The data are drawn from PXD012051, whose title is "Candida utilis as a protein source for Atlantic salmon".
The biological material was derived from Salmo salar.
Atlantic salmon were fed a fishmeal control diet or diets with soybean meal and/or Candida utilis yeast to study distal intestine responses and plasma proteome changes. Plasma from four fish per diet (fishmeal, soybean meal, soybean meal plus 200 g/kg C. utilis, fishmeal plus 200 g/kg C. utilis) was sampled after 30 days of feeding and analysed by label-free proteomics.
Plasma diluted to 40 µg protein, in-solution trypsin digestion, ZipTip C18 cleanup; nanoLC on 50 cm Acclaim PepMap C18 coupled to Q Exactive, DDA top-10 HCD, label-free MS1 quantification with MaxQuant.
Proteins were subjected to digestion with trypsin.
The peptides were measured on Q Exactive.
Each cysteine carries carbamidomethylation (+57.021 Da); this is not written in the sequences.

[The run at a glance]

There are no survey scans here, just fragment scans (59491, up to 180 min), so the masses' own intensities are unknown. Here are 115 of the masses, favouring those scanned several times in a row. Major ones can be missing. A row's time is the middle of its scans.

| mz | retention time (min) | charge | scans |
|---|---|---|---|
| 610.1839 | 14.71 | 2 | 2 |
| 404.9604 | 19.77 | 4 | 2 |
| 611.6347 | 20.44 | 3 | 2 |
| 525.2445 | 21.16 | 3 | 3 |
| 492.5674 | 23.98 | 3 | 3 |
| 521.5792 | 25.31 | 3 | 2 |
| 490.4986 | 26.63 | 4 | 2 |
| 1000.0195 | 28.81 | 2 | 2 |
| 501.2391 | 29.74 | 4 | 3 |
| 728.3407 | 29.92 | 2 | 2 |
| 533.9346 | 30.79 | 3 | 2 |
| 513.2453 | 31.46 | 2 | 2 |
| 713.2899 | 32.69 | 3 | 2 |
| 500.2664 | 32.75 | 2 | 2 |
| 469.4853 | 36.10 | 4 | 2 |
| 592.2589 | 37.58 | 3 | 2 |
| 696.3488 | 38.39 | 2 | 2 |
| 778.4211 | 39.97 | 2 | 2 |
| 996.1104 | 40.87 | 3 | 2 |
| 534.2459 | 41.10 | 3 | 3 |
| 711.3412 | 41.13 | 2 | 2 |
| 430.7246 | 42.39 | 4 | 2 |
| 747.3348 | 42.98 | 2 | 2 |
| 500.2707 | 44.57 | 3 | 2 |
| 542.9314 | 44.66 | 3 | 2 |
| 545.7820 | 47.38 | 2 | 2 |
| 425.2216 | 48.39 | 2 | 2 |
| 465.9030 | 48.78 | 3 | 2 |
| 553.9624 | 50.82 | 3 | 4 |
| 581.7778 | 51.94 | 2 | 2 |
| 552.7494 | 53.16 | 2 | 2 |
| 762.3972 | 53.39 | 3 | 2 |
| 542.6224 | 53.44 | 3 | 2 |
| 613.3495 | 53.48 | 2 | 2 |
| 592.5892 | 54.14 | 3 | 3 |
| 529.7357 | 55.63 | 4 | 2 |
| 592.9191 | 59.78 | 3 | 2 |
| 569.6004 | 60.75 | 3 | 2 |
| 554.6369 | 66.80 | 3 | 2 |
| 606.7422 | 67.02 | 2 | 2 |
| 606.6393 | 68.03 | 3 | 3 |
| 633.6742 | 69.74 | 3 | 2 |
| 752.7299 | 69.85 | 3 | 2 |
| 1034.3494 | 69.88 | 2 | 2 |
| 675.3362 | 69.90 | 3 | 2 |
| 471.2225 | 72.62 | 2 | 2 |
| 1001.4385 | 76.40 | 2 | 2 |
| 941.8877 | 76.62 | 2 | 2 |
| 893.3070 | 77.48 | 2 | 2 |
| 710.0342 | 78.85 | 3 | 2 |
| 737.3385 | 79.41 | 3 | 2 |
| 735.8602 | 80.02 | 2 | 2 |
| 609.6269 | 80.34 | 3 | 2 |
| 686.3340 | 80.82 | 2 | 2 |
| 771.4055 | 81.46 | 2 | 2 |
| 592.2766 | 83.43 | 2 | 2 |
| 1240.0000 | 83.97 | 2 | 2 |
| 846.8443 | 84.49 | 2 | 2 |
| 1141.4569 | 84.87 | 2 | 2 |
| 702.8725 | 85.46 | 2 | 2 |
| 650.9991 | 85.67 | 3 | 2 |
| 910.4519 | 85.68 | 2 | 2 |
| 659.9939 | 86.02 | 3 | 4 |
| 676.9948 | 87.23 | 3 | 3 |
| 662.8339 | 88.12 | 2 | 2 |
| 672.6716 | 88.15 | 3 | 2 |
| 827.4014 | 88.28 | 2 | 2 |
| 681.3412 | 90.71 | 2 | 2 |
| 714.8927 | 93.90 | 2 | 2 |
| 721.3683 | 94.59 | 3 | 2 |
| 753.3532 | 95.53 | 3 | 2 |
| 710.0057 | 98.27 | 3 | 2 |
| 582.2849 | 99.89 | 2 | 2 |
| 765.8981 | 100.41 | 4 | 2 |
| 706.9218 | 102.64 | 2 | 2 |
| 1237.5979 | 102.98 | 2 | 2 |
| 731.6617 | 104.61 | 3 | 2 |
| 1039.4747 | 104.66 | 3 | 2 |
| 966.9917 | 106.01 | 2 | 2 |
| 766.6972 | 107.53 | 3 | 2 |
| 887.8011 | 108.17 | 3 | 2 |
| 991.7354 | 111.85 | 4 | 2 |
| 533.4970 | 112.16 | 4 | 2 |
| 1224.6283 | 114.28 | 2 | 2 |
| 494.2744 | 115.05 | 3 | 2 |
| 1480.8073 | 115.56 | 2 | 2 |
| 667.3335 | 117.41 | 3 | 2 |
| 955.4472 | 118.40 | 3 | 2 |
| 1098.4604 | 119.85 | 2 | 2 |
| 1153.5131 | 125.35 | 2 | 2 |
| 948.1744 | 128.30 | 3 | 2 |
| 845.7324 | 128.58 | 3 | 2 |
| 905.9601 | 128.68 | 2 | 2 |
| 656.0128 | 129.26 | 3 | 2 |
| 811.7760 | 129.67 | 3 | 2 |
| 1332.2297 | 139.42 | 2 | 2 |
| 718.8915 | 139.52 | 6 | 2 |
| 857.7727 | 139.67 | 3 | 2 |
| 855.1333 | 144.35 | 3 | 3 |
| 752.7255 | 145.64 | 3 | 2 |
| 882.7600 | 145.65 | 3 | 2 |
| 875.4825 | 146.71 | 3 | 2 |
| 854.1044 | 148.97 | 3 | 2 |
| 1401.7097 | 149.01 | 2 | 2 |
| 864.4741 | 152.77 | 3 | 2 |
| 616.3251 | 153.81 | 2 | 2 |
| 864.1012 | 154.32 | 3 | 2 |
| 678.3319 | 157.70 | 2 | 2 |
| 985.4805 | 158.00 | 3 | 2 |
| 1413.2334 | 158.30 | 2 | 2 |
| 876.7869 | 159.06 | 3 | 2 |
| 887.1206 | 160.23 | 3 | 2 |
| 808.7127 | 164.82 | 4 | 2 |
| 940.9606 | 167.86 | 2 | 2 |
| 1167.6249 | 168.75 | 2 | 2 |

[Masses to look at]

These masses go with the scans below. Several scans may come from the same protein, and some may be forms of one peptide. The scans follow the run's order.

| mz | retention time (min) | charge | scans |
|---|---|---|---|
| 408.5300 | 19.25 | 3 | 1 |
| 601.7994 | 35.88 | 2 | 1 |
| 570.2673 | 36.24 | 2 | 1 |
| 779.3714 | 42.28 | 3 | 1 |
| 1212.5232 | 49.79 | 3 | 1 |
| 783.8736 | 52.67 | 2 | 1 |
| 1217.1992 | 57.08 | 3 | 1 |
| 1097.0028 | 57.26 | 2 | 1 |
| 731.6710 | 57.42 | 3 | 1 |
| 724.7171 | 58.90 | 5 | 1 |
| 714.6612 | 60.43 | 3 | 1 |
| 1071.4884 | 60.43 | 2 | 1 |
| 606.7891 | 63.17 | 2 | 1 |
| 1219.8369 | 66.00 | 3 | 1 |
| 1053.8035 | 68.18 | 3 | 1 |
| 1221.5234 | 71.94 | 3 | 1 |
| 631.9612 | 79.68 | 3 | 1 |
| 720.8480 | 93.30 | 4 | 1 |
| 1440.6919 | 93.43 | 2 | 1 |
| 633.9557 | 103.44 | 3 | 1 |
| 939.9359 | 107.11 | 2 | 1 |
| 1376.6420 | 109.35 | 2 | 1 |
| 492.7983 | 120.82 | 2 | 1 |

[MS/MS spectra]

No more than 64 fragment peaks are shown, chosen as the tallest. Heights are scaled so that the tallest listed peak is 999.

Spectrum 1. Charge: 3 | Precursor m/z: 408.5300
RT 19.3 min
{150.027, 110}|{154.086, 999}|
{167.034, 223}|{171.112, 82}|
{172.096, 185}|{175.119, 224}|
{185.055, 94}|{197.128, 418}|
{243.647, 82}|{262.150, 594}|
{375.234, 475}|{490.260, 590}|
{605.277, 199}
Assignment: M(ox)QKDVDDLSR selected as M+1
Confidence: 99%
Protein: Fibrinogen beta chain (LOC106578170, A0A1S3NAJ7)
Peak identities: 175.119 (y1), 262.150 (y2), 375.234 (y3), 490.260 (y4)

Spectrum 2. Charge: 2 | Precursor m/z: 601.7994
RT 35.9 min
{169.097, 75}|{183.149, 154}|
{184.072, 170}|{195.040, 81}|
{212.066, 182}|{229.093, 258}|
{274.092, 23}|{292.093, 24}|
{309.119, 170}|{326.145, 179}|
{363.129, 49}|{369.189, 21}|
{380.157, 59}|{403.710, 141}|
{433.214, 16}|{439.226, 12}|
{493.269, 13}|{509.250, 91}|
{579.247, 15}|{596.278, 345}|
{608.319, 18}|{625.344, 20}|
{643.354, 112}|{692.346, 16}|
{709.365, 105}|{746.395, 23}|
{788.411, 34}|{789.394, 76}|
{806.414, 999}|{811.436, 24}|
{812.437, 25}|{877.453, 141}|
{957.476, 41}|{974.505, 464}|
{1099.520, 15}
Assignment: NNPAPISGGGRY
Confidence: 99%
Protein: a variant or close relative of Fibrinogen beta chain (LOC106578170, A0A1S3NAJ7)
Peak identities: 169.097 (int PA), 212.066 (b2-NH3), 229.093 (b2), 309.119 (b3-NH3), 326.145 (b3), 380.157 (b4-NH3), 403.710 (y8 2+), 439.226 (y9 2+), 509.250 (y5), 579.247 (y6-NH3), 596.278 (y6), 709.365 (y7), 788.411 (y8-H2O), 789.394 (y8-NH3), 806.414 (y8), 877.453 (y9), 957.476 (y10-NH3), 974.505 (y10)

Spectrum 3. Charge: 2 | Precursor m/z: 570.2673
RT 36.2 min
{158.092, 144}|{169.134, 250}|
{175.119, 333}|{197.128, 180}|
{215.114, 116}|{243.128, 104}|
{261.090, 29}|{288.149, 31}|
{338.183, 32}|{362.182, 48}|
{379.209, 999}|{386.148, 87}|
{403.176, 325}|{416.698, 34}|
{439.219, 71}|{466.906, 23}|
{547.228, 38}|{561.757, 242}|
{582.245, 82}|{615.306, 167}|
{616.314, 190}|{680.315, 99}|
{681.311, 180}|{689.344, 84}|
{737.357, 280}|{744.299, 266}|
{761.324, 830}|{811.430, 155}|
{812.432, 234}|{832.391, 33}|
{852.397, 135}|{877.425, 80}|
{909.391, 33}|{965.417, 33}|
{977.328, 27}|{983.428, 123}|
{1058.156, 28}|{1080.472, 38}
Assignment: RMDGSVDFGR
Confidence: 99%
Protein: a variant or close relative of Fibrinogen beta chain (LOC106578170, A0A1S3NAJ7)
Peak identities: 158.092 (y1-NH3), 175.119 (y1), 215.114 (y2-NH3), 288.149 (b2), 362.182 (y3-NH3), 379.209 (y3), 386.148 (b3-NH3), 403.176 (b3), 547.228 (b5), 561.757 (prec-NH3 2+), 737.357 (y7), 744.299 (b7-NH3), 761.324 (b7), 965.417 (b9), 983.428 (y9)

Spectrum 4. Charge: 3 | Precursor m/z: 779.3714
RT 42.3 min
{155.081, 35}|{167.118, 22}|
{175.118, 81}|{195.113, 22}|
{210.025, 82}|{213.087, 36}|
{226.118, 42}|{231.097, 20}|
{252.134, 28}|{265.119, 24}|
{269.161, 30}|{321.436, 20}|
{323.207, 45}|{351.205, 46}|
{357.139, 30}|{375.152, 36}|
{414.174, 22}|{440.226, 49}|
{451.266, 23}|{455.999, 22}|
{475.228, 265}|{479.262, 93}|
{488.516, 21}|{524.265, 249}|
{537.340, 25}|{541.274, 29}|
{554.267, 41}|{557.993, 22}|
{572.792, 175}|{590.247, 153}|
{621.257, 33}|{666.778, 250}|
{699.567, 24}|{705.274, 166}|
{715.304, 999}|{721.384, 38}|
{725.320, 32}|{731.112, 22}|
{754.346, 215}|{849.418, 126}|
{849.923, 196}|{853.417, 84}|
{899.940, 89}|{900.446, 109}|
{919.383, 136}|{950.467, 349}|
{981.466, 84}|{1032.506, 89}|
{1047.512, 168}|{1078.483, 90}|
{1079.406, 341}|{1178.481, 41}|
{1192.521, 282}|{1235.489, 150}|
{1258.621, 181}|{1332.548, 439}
Assignment: GSETYTPARN(deam)NPPPVSGGSQYR
Confidence: 80%
Competing matches: GSETYTPARNN(deam)PPPVSGGSQYR (5%)
Localization is not certain.
Protein: Fibrinogen beta chain (LOC106578170, A0A1S3NAJ7)
Peak identities under the best match: 175.118 (y1), 357.139 (b4-H2O), 375.152 (b4), 440.226 (int PARN(deam)), 524.265 (y10 2+), 554.267 (int PARN(deam)N), 572.792 (y11 2+), 621.257 (b6-H2O), 754.346 (y7), 849.418 (y16 2+), 849.923 (y16 2+ 13C), 853.417 (y8), 899.940 (y17 2+), 900.446 (y17 2+ 13C), 950.467 (y9), 981.466 (y18 2+), 1047.512 (y10), 1078.483 (b10), 1192.521 (b11), 1258.621 (y12)

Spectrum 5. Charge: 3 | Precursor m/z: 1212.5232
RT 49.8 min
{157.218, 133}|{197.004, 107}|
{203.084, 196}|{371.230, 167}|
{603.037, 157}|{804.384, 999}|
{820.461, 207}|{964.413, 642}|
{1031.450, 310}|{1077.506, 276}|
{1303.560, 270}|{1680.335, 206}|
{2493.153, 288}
Assignment: AMAQEKDEQPEAGGCTHASEQM(ox)GVLCPTGCELK
Confidence: 60%
Protein: Fibrinogen beta chain (LOC106578170, A0A1S3NAJ7), if the peptide is right
Peak identities: 203.084 (b2), 371.230 (y3-H2O), 804.384 (y7), 964.413 (y8), 1031.450 (b9), 1077.506 (y9)

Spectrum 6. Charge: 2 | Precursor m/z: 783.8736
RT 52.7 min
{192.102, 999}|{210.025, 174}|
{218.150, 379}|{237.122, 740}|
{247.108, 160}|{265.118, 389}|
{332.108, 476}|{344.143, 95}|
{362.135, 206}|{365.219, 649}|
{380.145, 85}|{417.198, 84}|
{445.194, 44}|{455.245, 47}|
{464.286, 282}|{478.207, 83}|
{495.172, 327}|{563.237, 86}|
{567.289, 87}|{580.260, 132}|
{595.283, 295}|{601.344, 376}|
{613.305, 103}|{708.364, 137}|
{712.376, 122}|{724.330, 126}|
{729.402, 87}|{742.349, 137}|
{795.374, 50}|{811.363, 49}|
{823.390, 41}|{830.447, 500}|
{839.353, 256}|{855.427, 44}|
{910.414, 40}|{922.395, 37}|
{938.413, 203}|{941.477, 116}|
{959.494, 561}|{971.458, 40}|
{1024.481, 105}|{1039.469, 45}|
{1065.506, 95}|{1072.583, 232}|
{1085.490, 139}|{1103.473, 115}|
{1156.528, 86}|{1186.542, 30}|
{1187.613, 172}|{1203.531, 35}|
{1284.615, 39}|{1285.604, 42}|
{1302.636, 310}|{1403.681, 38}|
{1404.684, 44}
Assignment: YTDDLETQHVFAK
Confidence: 99%
Protein: a variant or close relative of Fibrinogen beta chain (LOC106578170, A0A1S3NAJ7)
Peak identities: 218.150 (y2), 237.122 (a2), 247.108 (b2-H2O), 265.118 (b2), 332.108 (int TDD), 344.143 (int DDL), 362.135 (b3-H2O), 365.219 (y3), 380.145 (b3), 445.194 (int TDDL), 464.286 (y4), 495.172 (b4), 601.344 (y5), 712.376 (y6-NH3), 729.402 (y6), 830.447 (y7), 941.477 (y8-H2O), 959.494 (y8), 1072.583 (y9), 1103.473 (b9), 1187.613 (y10), 1284.615 (y11-H2O), 1285.604 (y11-NH3), 1302.636 (y11), 1403.681 (y12), 1404.684 (y12 13C)

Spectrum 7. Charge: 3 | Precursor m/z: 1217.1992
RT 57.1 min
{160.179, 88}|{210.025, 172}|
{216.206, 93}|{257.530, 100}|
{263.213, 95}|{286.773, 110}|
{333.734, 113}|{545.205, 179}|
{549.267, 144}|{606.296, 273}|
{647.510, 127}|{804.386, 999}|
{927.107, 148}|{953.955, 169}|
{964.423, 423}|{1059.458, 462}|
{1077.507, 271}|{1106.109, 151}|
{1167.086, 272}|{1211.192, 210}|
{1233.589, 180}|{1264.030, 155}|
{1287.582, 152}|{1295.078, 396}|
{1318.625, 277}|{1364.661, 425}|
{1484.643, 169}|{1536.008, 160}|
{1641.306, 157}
Assignment: GTEQEKEEQPEAGGCTHASEQMGVLCPTGCELK selected as M+2
Confidence: 90%
Protein: a variant or close relative of Fibrinogen beta chain (LOC106578170, A0A1S3NAJ7)
Peak identities: 545.205 (int PTGCE), 549.267 (y4), 606.296 (y5), 804.386 (y7), 964.423 (y8), 1059.458 (b9), 1077.507 (y9), 1233.589 (y11), 1295.078 (y24 2+), 1364.661 (y12)

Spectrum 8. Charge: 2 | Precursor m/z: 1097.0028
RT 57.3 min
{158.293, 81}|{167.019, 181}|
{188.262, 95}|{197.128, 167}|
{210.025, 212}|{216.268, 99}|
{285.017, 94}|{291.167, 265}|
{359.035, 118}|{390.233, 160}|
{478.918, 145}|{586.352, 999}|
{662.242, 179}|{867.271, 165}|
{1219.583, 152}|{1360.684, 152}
Assignment: DECKEQCTVSCPIPVVSGK
Confidence: 60%
Protein: a variant or close relative of Fibrinogen beta chain (LOC106578170, A0A1S3NAJ7), if the peptide is right
Peak identities: 197.128 (int PV), 291.167 (y3), 390.233 (y4), 586.352 (y6), 662.242 (b5)

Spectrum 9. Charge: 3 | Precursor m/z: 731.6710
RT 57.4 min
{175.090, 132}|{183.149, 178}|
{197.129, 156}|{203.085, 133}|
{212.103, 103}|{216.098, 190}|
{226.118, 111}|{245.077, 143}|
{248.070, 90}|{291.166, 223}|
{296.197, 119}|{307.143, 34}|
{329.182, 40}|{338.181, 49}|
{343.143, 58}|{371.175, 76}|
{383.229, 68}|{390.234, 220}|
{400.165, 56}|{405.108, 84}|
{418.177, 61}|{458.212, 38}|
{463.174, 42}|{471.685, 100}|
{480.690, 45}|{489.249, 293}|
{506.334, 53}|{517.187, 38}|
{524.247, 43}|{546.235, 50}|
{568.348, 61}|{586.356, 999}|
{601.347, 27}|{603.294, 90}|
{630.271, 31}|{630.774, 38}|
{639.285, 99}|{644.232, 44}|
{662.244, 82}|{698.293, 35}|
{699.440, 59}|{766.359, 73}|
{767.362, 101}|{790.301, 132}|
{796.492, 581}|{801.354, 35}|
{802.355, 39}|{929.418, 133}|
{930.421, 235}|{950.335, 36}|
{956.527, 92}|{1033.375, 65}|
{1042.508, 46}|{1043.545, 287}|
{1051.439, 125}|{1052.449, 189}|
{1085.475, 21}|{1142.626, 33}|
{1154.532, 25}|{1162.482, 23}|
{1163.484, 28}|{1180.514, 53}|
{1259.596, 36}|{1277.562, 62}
Assignment: DECKEQCTVSCPIPVVSGK
Confidence: 99%
Protein: a variant or close relative of Fibrinogen beta chain (LOC106578170, A0A1S3NAJ7)
Peak identities: 197.129 (int PV), 245.077 (b2), 248.070 (int SC), 291.166 (y3), 296.197 (int PVV), 371.175 (int CPI), 383.229 (int PVVS), 390.234 (y4), 405.108 (b3), 506.334 (int PIPVV), 517.187 (b8-H2O 2+), 546.235 (int CKEQ), 568.348 (y6-H2O), 586.356 (y6), 644.232 (b5-H2O), 662.244 (b5), 699.440 (y7), 790.301 (b6), 796.492 (y8), 950.335 (b7), 956.527 (y9), 1033.375 (b8-H2O), 1142.626 (y11)
Probable second peptide in the scan: MASQIYYNPNMK/2 at m/z 730.34, with 203.085 (b2), 418.177 (b4), 489.249 (y4), 603.294 (y5), 766.359 (y6), 929.418 (y7), 1042.508 (y8)

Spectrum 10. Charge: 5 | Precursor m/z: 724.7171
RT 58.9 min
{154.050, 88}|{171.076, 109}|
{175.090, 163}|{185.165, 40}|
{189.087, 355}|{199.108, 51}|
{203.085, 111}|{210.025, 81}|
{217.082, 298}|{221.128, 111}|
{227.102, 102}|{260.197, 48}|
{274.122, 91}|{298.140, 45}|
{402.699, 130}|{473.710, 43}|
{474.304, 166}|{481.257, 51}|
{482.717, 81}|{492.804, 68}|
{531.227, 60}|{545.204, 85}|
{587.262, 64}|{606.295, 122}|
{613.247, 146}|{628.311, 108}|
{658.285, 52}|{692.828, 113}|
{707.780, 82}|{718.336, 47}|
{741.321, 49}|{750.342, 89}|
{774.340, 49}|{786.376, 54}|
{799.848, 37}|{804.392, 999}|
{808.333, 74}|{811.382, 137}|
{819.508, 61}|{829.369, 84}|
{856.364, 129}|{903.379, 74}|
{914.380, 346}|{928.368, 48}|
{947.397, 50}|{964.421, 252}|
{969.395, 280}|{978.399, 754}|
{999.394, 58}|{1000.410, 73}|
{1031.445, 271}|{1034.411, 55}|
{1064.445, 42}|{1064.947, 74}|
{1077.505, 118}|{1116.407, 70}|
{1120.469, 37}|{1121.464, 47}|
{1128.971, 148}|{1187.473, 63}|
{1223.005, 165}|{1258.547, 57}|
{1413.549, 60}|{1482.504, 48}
Assignment: AMAQEKDEQPEAGGCTHASEQMGVLCPTGCELK
Confidence: 90%
Protein: Fibrinogen beta chain (LOC106578170, A0A1S3NAJ7)
Peak identities: 175.090 (a2), 203.085 (b2), 260.197 (y2), 274.122 (b3), 298.140 (int PEA), 402.699 (y7 2+), 473.710 (y8-H2O 2+), 482.717 (y8 2+), 531.227 (b5), 545.204 (int PTGCE), 606.295 (y5), 658.285 (int PTGCEL), 774.340 (b7), 786.376 (y7-H2O), 804.392 (y7), 903.379 (b8), 947.397 (y8-NH3), 964.421 (y8), 1031.445 (b9), 1064.445 (b20 2+), 1064.947 (b20 2+ 13C), 1077.505 (y9)

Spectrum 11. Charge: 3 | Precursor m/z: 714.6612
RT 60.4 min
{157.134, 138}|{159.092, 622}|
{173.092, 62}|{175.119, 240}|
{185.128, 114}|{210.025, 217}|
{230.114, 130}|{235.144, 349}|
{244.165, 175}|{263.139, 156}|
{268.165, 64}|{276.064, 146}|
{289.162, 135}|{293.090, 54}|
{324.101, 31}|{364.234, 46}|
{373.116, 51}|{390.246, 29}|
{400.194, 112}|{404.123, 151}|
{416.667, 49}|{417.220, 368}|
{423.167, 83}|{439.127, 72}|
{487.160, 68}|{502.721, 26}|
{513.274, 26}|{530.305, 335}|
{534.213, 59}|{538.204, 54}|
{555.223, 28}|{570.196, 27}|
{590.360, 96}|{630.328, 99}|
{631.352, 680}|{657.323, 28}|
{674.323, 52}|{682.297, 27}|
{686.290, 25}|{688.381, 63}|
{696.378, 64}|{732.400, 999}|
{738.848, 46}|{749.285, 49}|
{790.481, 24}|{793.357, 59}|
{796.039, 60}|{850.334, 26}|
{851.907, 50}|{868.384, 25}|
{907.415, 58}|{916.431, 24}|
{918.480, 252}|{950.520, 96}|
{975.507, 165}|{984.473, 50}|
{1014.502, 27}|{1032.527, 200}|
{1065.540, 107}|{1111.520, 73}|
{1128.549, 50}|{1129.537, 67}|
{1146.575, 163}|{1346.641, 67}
Assignment: VYCDQTTQNGGWTTIQNR
Confidence: 99%
Protein: a variant or close relative of Fibrinogen beta chain (LOC106578170, A0A1S3NAJ7)
Peak identities: 159.092 (imm W), 175.119 (y1), 230.114 (int QT), 235.144 (a2), 263.139 (b2), 276.064 (int CD), 289.162 (y2), 324.101 (int YC), 400.194 (y3-NH3), 404.123 (int CDQ), 417.220 (y3), 423.167 (b3), 439.127 (int YCD), 513.274 (y4-NH3), 530.305 (y4), 538.204 (b4), 631.352 (y5), 732.400 (y6), 749.285 (b6-H2O), 850.334 (b7-H2O), 918.480 (y7), 975.507 (y8), 1014.502 (y9-H2O), 1032.527 (y9), 1128.549 (y10-H2O), 1129.537 (y10-NH3), 1146.575 (y10)

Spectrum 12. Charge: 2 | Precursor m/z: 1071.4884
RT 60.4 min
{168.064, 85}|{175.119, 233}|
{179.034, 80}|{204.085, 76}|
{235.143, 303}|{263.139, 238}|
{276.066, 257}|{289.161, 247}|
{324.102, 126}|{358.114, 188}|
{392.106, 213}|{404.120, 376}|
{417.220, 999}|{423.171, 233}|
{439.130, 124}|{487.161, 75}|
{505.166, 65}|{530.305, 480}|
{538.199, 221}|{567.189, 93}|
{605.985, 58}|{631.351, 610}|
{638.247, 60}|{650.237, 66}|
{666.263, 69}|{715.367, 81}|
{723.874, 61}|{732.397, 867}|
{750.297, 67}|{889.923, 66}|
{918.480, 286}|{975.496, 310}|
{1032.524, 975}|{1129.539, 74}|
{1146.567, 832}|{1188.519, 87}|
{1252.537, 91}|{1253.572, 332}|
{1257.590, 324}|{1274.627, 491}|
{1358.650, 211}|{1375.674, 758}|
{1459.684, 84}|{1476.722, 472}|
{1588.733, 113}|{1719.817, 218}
Same neutral mass as scan 11, in a different charge state and at about the same time. Recurring here: that scan's y3, y4, y5, y6, y7, y8, y9 and y10.
Assignment: VYCDQTTQNGGWTTIQNR
Confidence: 99%
Protein: a variant or close relative of Fibrinogen beta chain (LOC106578170, A0A1S3NAJ7)
Peak identities: 175.119 (y1), 235.143 (a2), 263.139 (b2), 276.066 (int CD), 289.161 (y2), 324.102 (int YC), 417.220 (y3), 423.171 (b3), 439.130 (int YCD), 530.305 (y4), 538.199 (b4), 567.189 (int YCDQ), 631.351 (y5), 666.263 (b5), 715.367 (y6-NH3), 732.397 (y6), 918.480 (y7), 975.496 (y8), 1032.524 (y9), 1129.539 (y10-NH3), 1146.567 (y10), 1257.590 (y11-NH3), 1274.627 (y11), 1358.650 (y12-NH3), 1375.674 (y12), 1459.684 (y13-NH3), 1476.722 (y13), 1719.817 (y15)

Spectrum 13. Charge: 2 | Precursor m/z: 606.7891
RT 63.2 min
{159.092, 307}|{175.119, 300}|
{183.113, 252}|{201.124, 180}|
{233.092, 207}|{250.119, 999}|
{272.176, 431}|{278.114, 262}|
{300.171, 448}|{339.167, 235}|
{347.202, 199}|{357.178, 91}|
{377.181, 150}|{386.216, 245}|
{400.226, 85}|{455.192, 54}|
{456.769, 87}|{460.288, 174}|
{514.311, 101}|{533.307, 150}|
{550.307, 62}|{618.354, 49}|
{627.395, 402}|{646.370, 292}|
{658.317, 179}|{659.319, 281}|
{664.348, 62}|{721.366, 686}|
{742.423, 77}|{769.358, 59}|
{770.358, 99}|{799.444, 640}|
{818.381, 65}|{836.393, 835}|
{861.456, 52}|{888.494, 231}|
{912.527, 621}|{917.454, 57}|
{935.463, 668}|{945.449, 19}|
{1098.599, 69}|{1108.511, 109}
Assignment: NYVDGMSSALR
Confidence: 99%
Protein: Fibrinogen beta chain (LOC106578170, A0A1S3NAJ7)
Peak identities: 175.119 (y1), 250.119 (a2), 278.114 (b2), 377.181 (b3), 533.307 (y5), 664.348 (y6), 721.366 (y7), 818.381 (y8-H2O), 836.393 (y8), 917.454 (y9-H2O), 935.463 (y9)

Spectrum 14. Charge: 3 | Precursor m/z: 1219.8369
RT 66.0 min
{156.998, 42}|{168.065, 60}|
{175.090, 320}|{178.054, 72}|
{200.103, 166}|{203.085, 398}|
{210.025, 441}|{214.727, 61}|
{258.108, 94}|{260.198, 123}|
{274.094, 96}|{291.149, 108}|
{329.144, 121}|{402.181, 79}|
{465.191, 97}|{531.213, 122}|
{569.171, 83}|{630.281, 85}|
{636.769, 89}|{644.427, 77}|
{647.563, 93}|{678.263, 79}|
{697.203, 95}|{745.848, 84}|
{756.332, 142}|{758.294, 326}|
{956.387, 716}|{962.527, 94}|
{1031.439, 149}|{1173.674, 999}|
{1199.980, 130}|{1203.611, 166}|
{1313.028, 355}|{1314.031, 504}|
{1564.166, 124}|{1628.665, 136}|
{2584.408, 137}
Assignment: AMAQEKDEQPEAGGCTHASEQMGVLCPTGCELK with a calcium ion in place of two protons (+37.947 Da); the site is not settled
Confidence: 40%
Protein: Fibrinogen beta chain (LOC106578170, A0A1S3NAJ7), if the peptide is right
Peak identities: 175.090 (a2), 203.085 (b2), 258.108 (int EAG), 260.198 (y2), 329.144 (int AQE), 402.181 (b4), 531.213 (b5), 756.332 (b7-H2O), 956.387 (b18 2+), 1031.439 (b9), 1314.031 (y24 2+), 1564.166 (y28 2+), 1628.665 (y29 2+)

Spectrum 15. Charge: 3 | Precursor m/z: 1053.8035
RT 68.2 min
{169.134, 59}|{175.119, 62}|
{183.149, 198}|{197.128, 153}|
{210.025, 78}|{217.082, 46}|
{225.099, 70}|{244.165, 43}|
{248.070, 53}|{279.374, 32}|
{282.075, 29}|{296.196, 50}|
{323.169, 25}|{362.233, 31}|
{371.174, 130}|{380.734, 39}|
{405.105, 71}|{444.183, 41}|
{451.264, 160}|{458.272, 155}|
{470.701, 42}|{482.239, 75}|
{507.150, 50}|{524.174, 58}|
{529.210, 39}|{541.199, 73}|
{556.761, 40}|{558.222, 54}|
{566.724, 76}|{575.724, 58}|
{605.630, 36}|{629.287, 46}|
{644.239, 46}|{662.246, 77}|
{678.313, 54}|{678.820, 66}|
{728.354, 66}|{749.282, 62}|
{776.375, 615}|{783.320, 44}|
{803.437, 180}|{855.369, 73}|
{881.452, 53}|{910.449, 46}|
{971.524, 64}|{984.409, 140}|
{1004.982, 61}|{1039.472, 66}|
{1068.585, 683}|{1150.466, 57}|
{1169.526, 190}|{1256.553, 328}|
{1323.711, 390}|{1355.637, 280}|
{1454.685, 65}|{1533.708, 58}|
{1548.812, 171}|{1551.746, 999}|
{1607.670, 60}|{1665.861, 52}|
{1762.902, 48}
Assignment: DECKEQCTVSCPIPVVSGKECEDIYR selected as M+1
Confidence: 99%
Protein: a variant or close relative of Fibrinogen beta chain (LOC106578170, A0A1S3NAJ7)
Peak identities: 169.134 (int PV-CO), 175.119 (y1), 197.128 (int PV), 217.082 (a2), 248.070 (int SC), 296.196 (int PVV), 371.174 (int CPI), 405.105 (b3), 451.264 (y3), 556.761 (y8 2+), 566.724 (b9-H2O 2+), 575.724 (b9 2+), 644.239 (b5-H2O), 662.246 (b5), 678.313 (y11 2+), 678.820 (y11 2+ 13C), 776.375 (y13 2+), 855.369 (y6), 881.452 (y15 2+), 984.409 (y7), 1004.982 (y17 2+), 1150.466 (b9), 1169.526 (y9), 1256.553 (y10), 1355.637 (y11), 1454.685 (y12), 1533.708 (y13-H2O), 1551.746 (y13), 1607.670 (b13)

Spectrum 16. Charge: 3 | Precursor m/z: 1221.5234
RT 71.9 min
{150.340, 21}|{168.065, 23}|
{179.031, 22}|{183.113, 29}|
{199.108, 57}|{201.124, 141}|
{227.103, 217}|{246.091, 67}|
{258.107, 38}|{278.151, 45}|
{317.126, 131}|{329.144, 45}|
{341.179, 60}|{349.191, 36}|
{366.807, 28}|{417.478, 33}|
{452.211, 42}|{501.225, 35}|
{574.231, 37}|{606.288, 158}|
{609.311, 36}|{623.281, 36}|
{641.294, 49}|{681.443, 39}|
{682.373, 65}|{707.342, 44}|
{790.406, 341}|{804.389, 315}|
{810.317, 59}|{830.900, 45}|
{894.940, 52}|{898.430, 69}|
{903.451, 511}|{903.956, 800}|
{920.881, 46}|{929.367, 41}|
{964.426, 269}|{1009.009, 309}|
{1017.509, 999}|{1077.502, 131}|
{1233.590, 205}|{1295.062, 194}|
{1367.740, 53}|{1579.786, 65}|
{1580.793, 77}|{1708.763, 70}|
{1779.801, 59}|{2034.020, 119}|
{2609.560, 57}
Assignment: (carb)-AMAQEKDEQPEAGGCTHASEQMGVLCPTGCELK
Confidence: 35%
Protein: Fibrinogen beta chain (LOC106578170, A0A1S3NAJ7), if the peptide is right
Peak identities: 246.091 (b2), 258.107 (int EAG), 317.126 (b3), 329.144 (int AQE), 501.225 (int QEKD), 574.231 (b5), 606.288 (y5), 707.342 (y6), 804.389 (y7), 929.367 (b8-NH3), 964.426 (y8), 1077.502 (y9), 1233.590 (y11), 1295.062 (y24 2+), 1708.763 (y15), 1779.801 (y16)

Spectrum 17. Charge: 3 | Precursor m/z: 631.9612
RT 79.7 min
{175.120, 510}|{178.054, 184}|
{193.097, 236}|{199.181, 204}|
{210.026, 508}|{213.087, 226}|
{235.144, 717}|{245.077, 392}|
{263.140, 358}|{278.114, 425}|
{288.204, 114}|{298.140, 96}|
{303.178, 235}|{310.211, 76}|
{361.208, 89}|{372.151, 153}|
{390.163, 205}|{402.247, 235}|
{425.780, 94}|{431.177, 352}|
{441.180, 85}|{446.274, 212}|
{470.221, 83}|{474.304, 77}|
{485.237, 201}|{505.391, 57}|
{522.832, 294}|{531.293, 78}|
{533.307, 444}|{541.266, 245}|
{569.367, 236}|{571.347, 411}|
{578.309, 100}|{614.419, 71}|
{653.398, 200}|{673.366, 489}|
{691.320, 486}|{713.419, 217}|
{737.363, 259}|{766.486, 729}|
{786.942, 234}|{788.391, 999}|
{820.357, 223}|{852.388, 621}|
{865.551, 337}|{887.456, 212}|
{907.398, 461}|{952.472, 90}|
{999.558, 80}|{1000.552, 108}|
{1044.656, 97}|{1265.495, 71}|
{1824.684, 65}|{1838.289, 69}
Assignment: SSNTIYNYVDGM(ox)SSALR
Confidence: 90%
Protein: Fibrinogen beta chain (LOC106578170, A0A1S3NAJ7)
Peak identities: 175.120 (y1), 288.204 (y2), 372.151 (b4-H2O), 390.163 (b4), 446.274 (y4), 485.237 (b5-H2O), 533.307 (y5), 673.366 (y7-CH4SO), 737.363 (y7), 788.391 (y8-CH4SO), 852.388 (y8), 887.456 (y9-CH4SO)

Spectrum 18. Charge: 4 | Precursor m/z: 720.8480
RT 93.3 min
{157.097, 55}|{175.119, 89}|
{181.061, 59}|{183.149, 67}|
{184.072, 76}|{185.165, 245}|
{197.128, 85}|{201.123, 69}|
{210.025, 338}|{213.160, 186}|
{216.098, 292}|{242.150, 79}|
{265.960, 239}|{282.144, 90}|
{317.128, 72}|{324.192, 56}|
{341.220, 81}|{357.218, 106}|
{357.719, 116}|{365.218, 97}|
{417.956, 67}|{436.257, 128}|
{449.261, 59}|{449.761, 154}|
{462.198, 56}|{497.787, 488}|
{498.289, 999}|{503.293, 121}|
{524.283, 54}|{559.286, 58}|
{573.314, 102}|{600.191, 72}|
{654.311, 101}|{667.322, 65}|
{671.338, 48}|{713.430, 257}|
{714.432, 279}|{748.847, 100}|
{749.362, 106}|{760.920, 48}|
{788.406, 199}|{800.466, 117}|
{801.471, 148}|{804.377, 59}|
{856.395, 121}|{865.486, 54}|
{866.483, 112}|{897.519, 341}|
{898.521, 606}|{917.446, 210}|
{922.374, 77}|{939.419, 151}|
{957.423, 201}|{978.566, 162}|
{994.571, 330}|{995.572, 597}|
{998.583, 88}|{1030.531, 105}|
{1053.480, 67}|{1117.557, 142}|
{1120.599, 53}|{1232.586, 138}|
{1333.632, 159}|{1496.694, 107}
Assignment: QLVSNENGDLVSQYTDSLESQHAFAK
Confidence: 99%
Protein: Fibrinogen beta chain (LOC106578170, A0A1S3NAJ7)
Peak identities: 201.123 (y2-NH3), 242.150 (b2), 324.192 (b3-NH3), 341.220 (b3), 365.218 (y3), 436.257 (y4), 524.283 (b5-H2O), 559.286 (y10 2+), 573.314 (y5), 654.311 (b6-NH3), 667.322 (y12 2+), 671.338 (b6), 748.847 (y13 2+), 788.406 (y7), 804.377 (y14-NH3 2+), 856.395 (y15 2+), 917.446 (y8), 939.419 (b9-H2O), 957.423 (b9), 1030.531 (y9), 1053.480 (b10-NH3), 1117.557 (y10), 1232.586 (y11), 1333.632 (y12), 1496.694 (y13)

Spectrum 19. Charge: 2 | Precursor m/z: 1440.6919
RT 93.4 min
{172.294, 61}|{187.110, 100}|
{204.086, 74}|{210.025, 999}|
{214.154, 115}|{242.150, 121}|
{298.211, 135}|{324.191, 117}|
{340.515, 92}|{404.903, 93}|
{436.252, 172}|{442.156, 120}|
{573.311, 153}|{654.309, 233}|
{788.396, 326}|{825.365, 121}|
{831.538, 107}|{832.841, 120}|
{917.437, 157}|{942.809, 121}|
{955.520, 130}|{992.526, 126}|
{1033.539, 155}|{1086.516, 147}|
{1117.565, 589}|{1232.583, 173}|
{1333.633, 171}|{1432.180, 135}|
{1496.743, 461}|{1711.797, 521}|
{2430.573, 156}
Same neutral mass as scan 18, in a different charge state and at about the same time. The peaks in common include that scan's b2, y4, y5, y7, y8, y10, y11 and y12.
Assignment: QLVSNENGDLVSQYTDSLESQHAFAK
Confidence: 90%
Protein: Fibrinogen beta chain (LOC106578170, A0A1S3NAJ7)
Peak identities: 214.154 (a2), 242.150 (b2), 324.191 (b3-NH3), 436.252 (y4), 573.311 (y5), 654.309 (b6-NH3), 788.396 (y7), 825.365 (b8-NH3), 917.437 (y8), 1117.565 (y10), 1232.583 (y11), 1333.633 (y12), 1432.180 (prec-NH3 2+), 1711.797 (y15)

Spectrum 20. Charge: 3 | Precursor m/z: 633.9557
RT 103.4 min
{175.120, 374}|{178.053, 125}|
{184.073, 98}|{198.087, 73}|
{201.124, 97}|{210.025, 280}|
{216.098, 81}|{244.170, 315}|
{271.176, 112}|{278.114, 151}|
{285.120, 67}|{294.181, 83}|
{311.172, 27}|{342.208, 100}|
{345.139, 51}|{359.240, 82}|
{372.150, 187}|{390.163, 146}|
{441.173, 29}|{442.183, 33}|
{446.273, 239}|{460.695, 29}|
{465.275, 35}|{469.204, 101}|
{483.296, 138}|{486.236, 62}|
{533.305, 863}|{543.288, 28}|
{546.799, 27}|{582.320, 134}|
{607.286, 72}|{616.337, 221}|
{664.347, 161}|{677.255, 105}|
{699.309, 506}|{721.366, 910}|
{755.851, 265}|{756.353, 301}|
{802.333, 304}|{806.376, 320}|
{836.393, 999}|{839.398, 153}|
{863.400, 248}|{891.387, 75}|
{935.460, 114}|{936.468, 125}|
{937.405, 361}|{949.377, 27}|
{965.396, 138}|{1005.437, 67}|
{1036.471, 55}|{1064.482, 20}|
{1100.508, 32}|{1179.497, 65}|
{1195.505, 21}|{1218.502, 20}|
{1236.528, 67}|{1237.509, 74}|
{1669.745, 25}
Assignment: unknown

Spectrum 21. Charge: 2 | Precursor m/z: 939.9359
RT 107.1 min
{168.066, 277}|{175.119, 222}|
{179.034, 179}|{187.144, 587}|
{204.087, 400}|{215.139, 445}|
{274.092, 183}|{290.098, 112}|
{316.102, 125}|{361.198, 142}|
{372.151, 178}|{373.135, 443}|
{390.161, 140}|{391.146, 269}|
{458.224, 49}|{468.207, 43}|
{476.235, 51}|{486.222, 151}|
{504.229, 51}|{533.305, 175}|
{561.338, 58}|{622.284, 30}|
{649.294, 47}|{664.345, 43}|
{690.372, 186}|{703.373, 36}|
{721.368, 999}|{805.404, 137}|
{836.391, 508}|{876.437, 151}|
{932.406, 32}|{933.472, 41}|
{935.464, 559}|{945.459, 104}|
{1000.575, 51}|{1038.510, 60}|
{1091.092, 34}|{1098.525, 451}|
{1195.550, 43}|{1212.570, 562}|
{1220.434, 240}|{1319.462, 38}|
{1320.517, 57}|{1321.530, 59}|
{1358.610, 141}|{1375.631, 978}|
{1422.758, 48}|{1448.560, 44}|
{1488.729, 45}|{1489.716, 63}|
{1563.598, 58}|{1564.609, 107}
Compared with scan 13, the neutral mass is about 666.29 Da heavier. Shared peaks include that scan's y1, y5, y6, y7, y8 and y9.
Assignment: SSN(deam)TIYNYVDGMSSALR
Confidence: 98%
Protein: Fibrinogen beta chain (LOC106578170, A0A1S3NAJ7)
Peak identities: 175.119 (y1), 187.144 (int TI-CO), 215.139 (int TI), 290.098 (b3), 373.135 (b4-H2O), 391.146 (b4), 476.235 (a5), 486.222 (b5-H2O), 504.229 (b5), 533.305 (y5), 664.345 (y6), 721.368 (y7), 836.391 (y8), 935.464 (y9), 1098.525 (y10), 1195.550 (y11-NH3), 1212.570 (y11), 1358.610 (y12-NH3), 1375.631 (y12), 1488.729 (y13)

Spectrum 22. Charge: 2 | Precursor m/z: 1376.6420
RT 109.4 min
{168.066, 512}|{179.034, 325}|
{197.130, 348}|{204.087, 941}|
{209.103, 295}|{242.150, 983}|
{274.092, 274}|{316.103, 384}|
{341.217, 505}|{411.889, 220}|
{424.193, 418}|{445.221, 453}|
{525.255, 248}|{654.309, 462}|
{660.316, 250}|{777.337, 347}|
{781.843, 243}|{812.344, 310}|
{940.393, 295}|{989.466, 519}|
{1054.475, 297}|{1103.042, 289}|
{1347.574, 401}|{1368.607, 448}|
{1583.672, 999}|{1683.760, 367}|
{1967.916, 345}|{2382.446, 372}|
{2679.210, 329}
Against scan 18, the neutral mass is about 128.09 Da lighter. Shared peaks include that scan's b2 and b3. Shifted by that mass: scan 18's y5 to 445.221 (y4 here), y7 to 660.316 (y6 here), y10 to 989.466 (y9 here), y13 to 1368.607 (y12 here).
Assignment: QLVSNENGDLVSQYTDSLESQHAFA
Confidence: 90%
Protein: Fibrinogen beta chain (LOC106578170, A0A1S3NAJ7)
Peak identities: 209.103 (int HA), 242.150 (b2), 341.217 (b3), 424.193 (int SQHA), 445.221 (y4), 654.309 (b6-NH3), 660.316 (y6), 940.393 (b9-NH3), 989.466 (y9), 1368.607 (y12), 1583.672 (y14), 1967.916 (y18)

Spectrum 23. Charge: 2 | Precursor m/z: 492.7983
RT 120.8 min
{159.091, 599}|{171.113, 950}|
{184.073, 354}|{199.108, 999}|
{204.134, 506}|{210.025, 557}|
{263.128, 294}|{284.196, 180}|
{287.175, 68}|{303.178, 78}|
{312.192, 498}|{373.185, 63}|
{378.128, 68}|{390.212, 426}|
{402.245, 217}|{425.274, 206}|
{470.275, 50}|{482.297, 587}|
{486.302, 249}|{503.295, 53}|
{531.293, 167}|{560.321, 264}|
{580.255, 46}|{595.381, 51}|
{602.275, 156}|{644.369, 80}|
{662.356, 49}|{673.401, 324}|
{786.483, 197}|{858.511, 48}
Assignment: no peptide assigned

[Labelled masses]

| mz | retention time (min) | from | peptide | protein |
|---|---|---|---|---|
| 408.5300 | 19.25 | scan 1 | M(ox)QKDVDDLSR selected as M+1 | Fibrinogen beta chain (A0A1S3NAJ7) |
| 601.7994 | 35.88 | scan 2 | NNPAPISGGGRY | a variant or close relative of Fibrinogen beta chain (A0A1S3NAJ7) |
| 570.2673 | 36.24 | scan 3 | RMDGSVDFGR | a variant or close relative of Fibrinogen beta chain (A0A1S3NAJ7) |
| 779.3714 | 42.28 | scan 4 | GSETYTPARN(deam)NPPPVSGGSQYR (site uncertain) | Fibrinogen beta chain (A0A1S3NAJ7) |
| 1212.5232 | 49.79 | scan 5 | AMAQEKDEQPEAGGCTHASEQM(ox)GVLCPTGCELK (uncertain) | Fibrinogen beta chain (A0A1S3NAJ7), if the peptide is right |
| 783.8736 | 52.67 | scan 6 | YTDDLETQHVFAK | a variant or close relative of Fibrinogen beta chain (A0A1S3NAJ7) |
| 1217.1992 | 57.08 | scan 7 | GTEQEKEEQPEAGGCTHASEQMGVLCPTGCELK selected as M+2 | a variant or close relative of Fibrinogen beta chain (A0A1S3NAJ7) |
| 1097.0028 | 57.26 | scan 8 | DECKEQCTVSCPIPVVSGK (uncertain) | a variant or close relative of Fibrinogen beta chain (A0A1S3NAJ7), if the peptide is right |
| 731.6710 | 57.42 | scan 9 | DECKEQCTVSCPIPVVSGK | a variant or close relative of Fibrinogen beta chain (A0A1S3NAJ7) |
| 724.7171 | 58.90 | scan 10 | AMAQEKDEQPEAGGCTHASEQMGVLCPTGCELK | Fibrinogen beta chain (A0A1S3NAJ7) |
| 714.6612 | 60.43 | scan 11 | VYCDQTTQNGGWTTIQNR | a variant or close relative of Fibrinogen beta chain (A0A1S3NAJ7) |
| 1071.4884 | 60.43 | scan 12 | VYCDQTTQNGGWTTIQNR | a variant or close relative of Fibrinogen beta chain (A0A1S3NAJ7) |
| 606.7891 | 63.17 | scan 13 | NYVDGMSSALR | Fibrinogen beta chain (A0A1S3NAJ7) |
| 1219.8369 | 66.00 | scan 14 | AMAQEKDEQPEAGGCTHASEQMGVLCPTGCELK and a calcium ion in place of two protons (+37.947 Da), position not fixed by the fragments (only a guess) | Fibrinogen beta chain (A0A1S3NAJ7), if the peptide is right |
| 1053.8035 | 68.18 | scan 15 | DECKEQCTVSCPIPVVSGKECEDIYR selected as M+1 | a variant or close relative of Fibrinogen beta chain (A0A1S3NAJ7) |
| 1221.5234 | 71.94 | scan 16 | (carb)-AMAQEKDEQPEAGGCTHASEQMGVLCPTGCELK (only a guess) | Fibrinogen beta chain (A0A1S3NAJ7), if the peptide is right |
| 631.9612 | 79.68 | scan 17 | SSNTIYNYVDGM(ox)SSALR | Fibrinogen beta chain (A0A1S3NAJ7) |
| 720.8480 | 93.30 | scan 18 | QLVSNENGDLVSQYTDSLESQHAFAK | Fibrinogen beta chain (A0A1S3NAJ7) |
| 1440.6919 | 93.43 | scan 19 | QLVSNENGDLVSQYTDSLESQHAFAK | Fibrinogen beta chain (A0A1S3NAJ7) |
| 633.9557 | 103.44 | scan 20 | unlabelled | - |
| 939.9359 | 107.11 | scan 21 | SSN(deam)TIYNYVDGMSSALR | Fibrinogen beta chain (A0A1S3NAJ7) |
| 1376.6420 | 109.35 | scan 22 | QLVSNENGDLVSQYTDSLESQHAFA | Fibrinogen beta chain (A0A1S3NAJ7) |
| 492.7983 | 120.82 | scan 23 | unlabelled | - |

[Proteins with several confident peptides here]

- Scans 1, 2, 3, 4, 6, 7, 9, 10, 11, 12, 13, 15, 17, 18, 19, 21 and 22: 14 peptides of Fibrinogen beta chain (LOC106578170, A0A1S3NAJ7) or of its close relatives. Scans 5, 8, 14 and 16 may belong here too.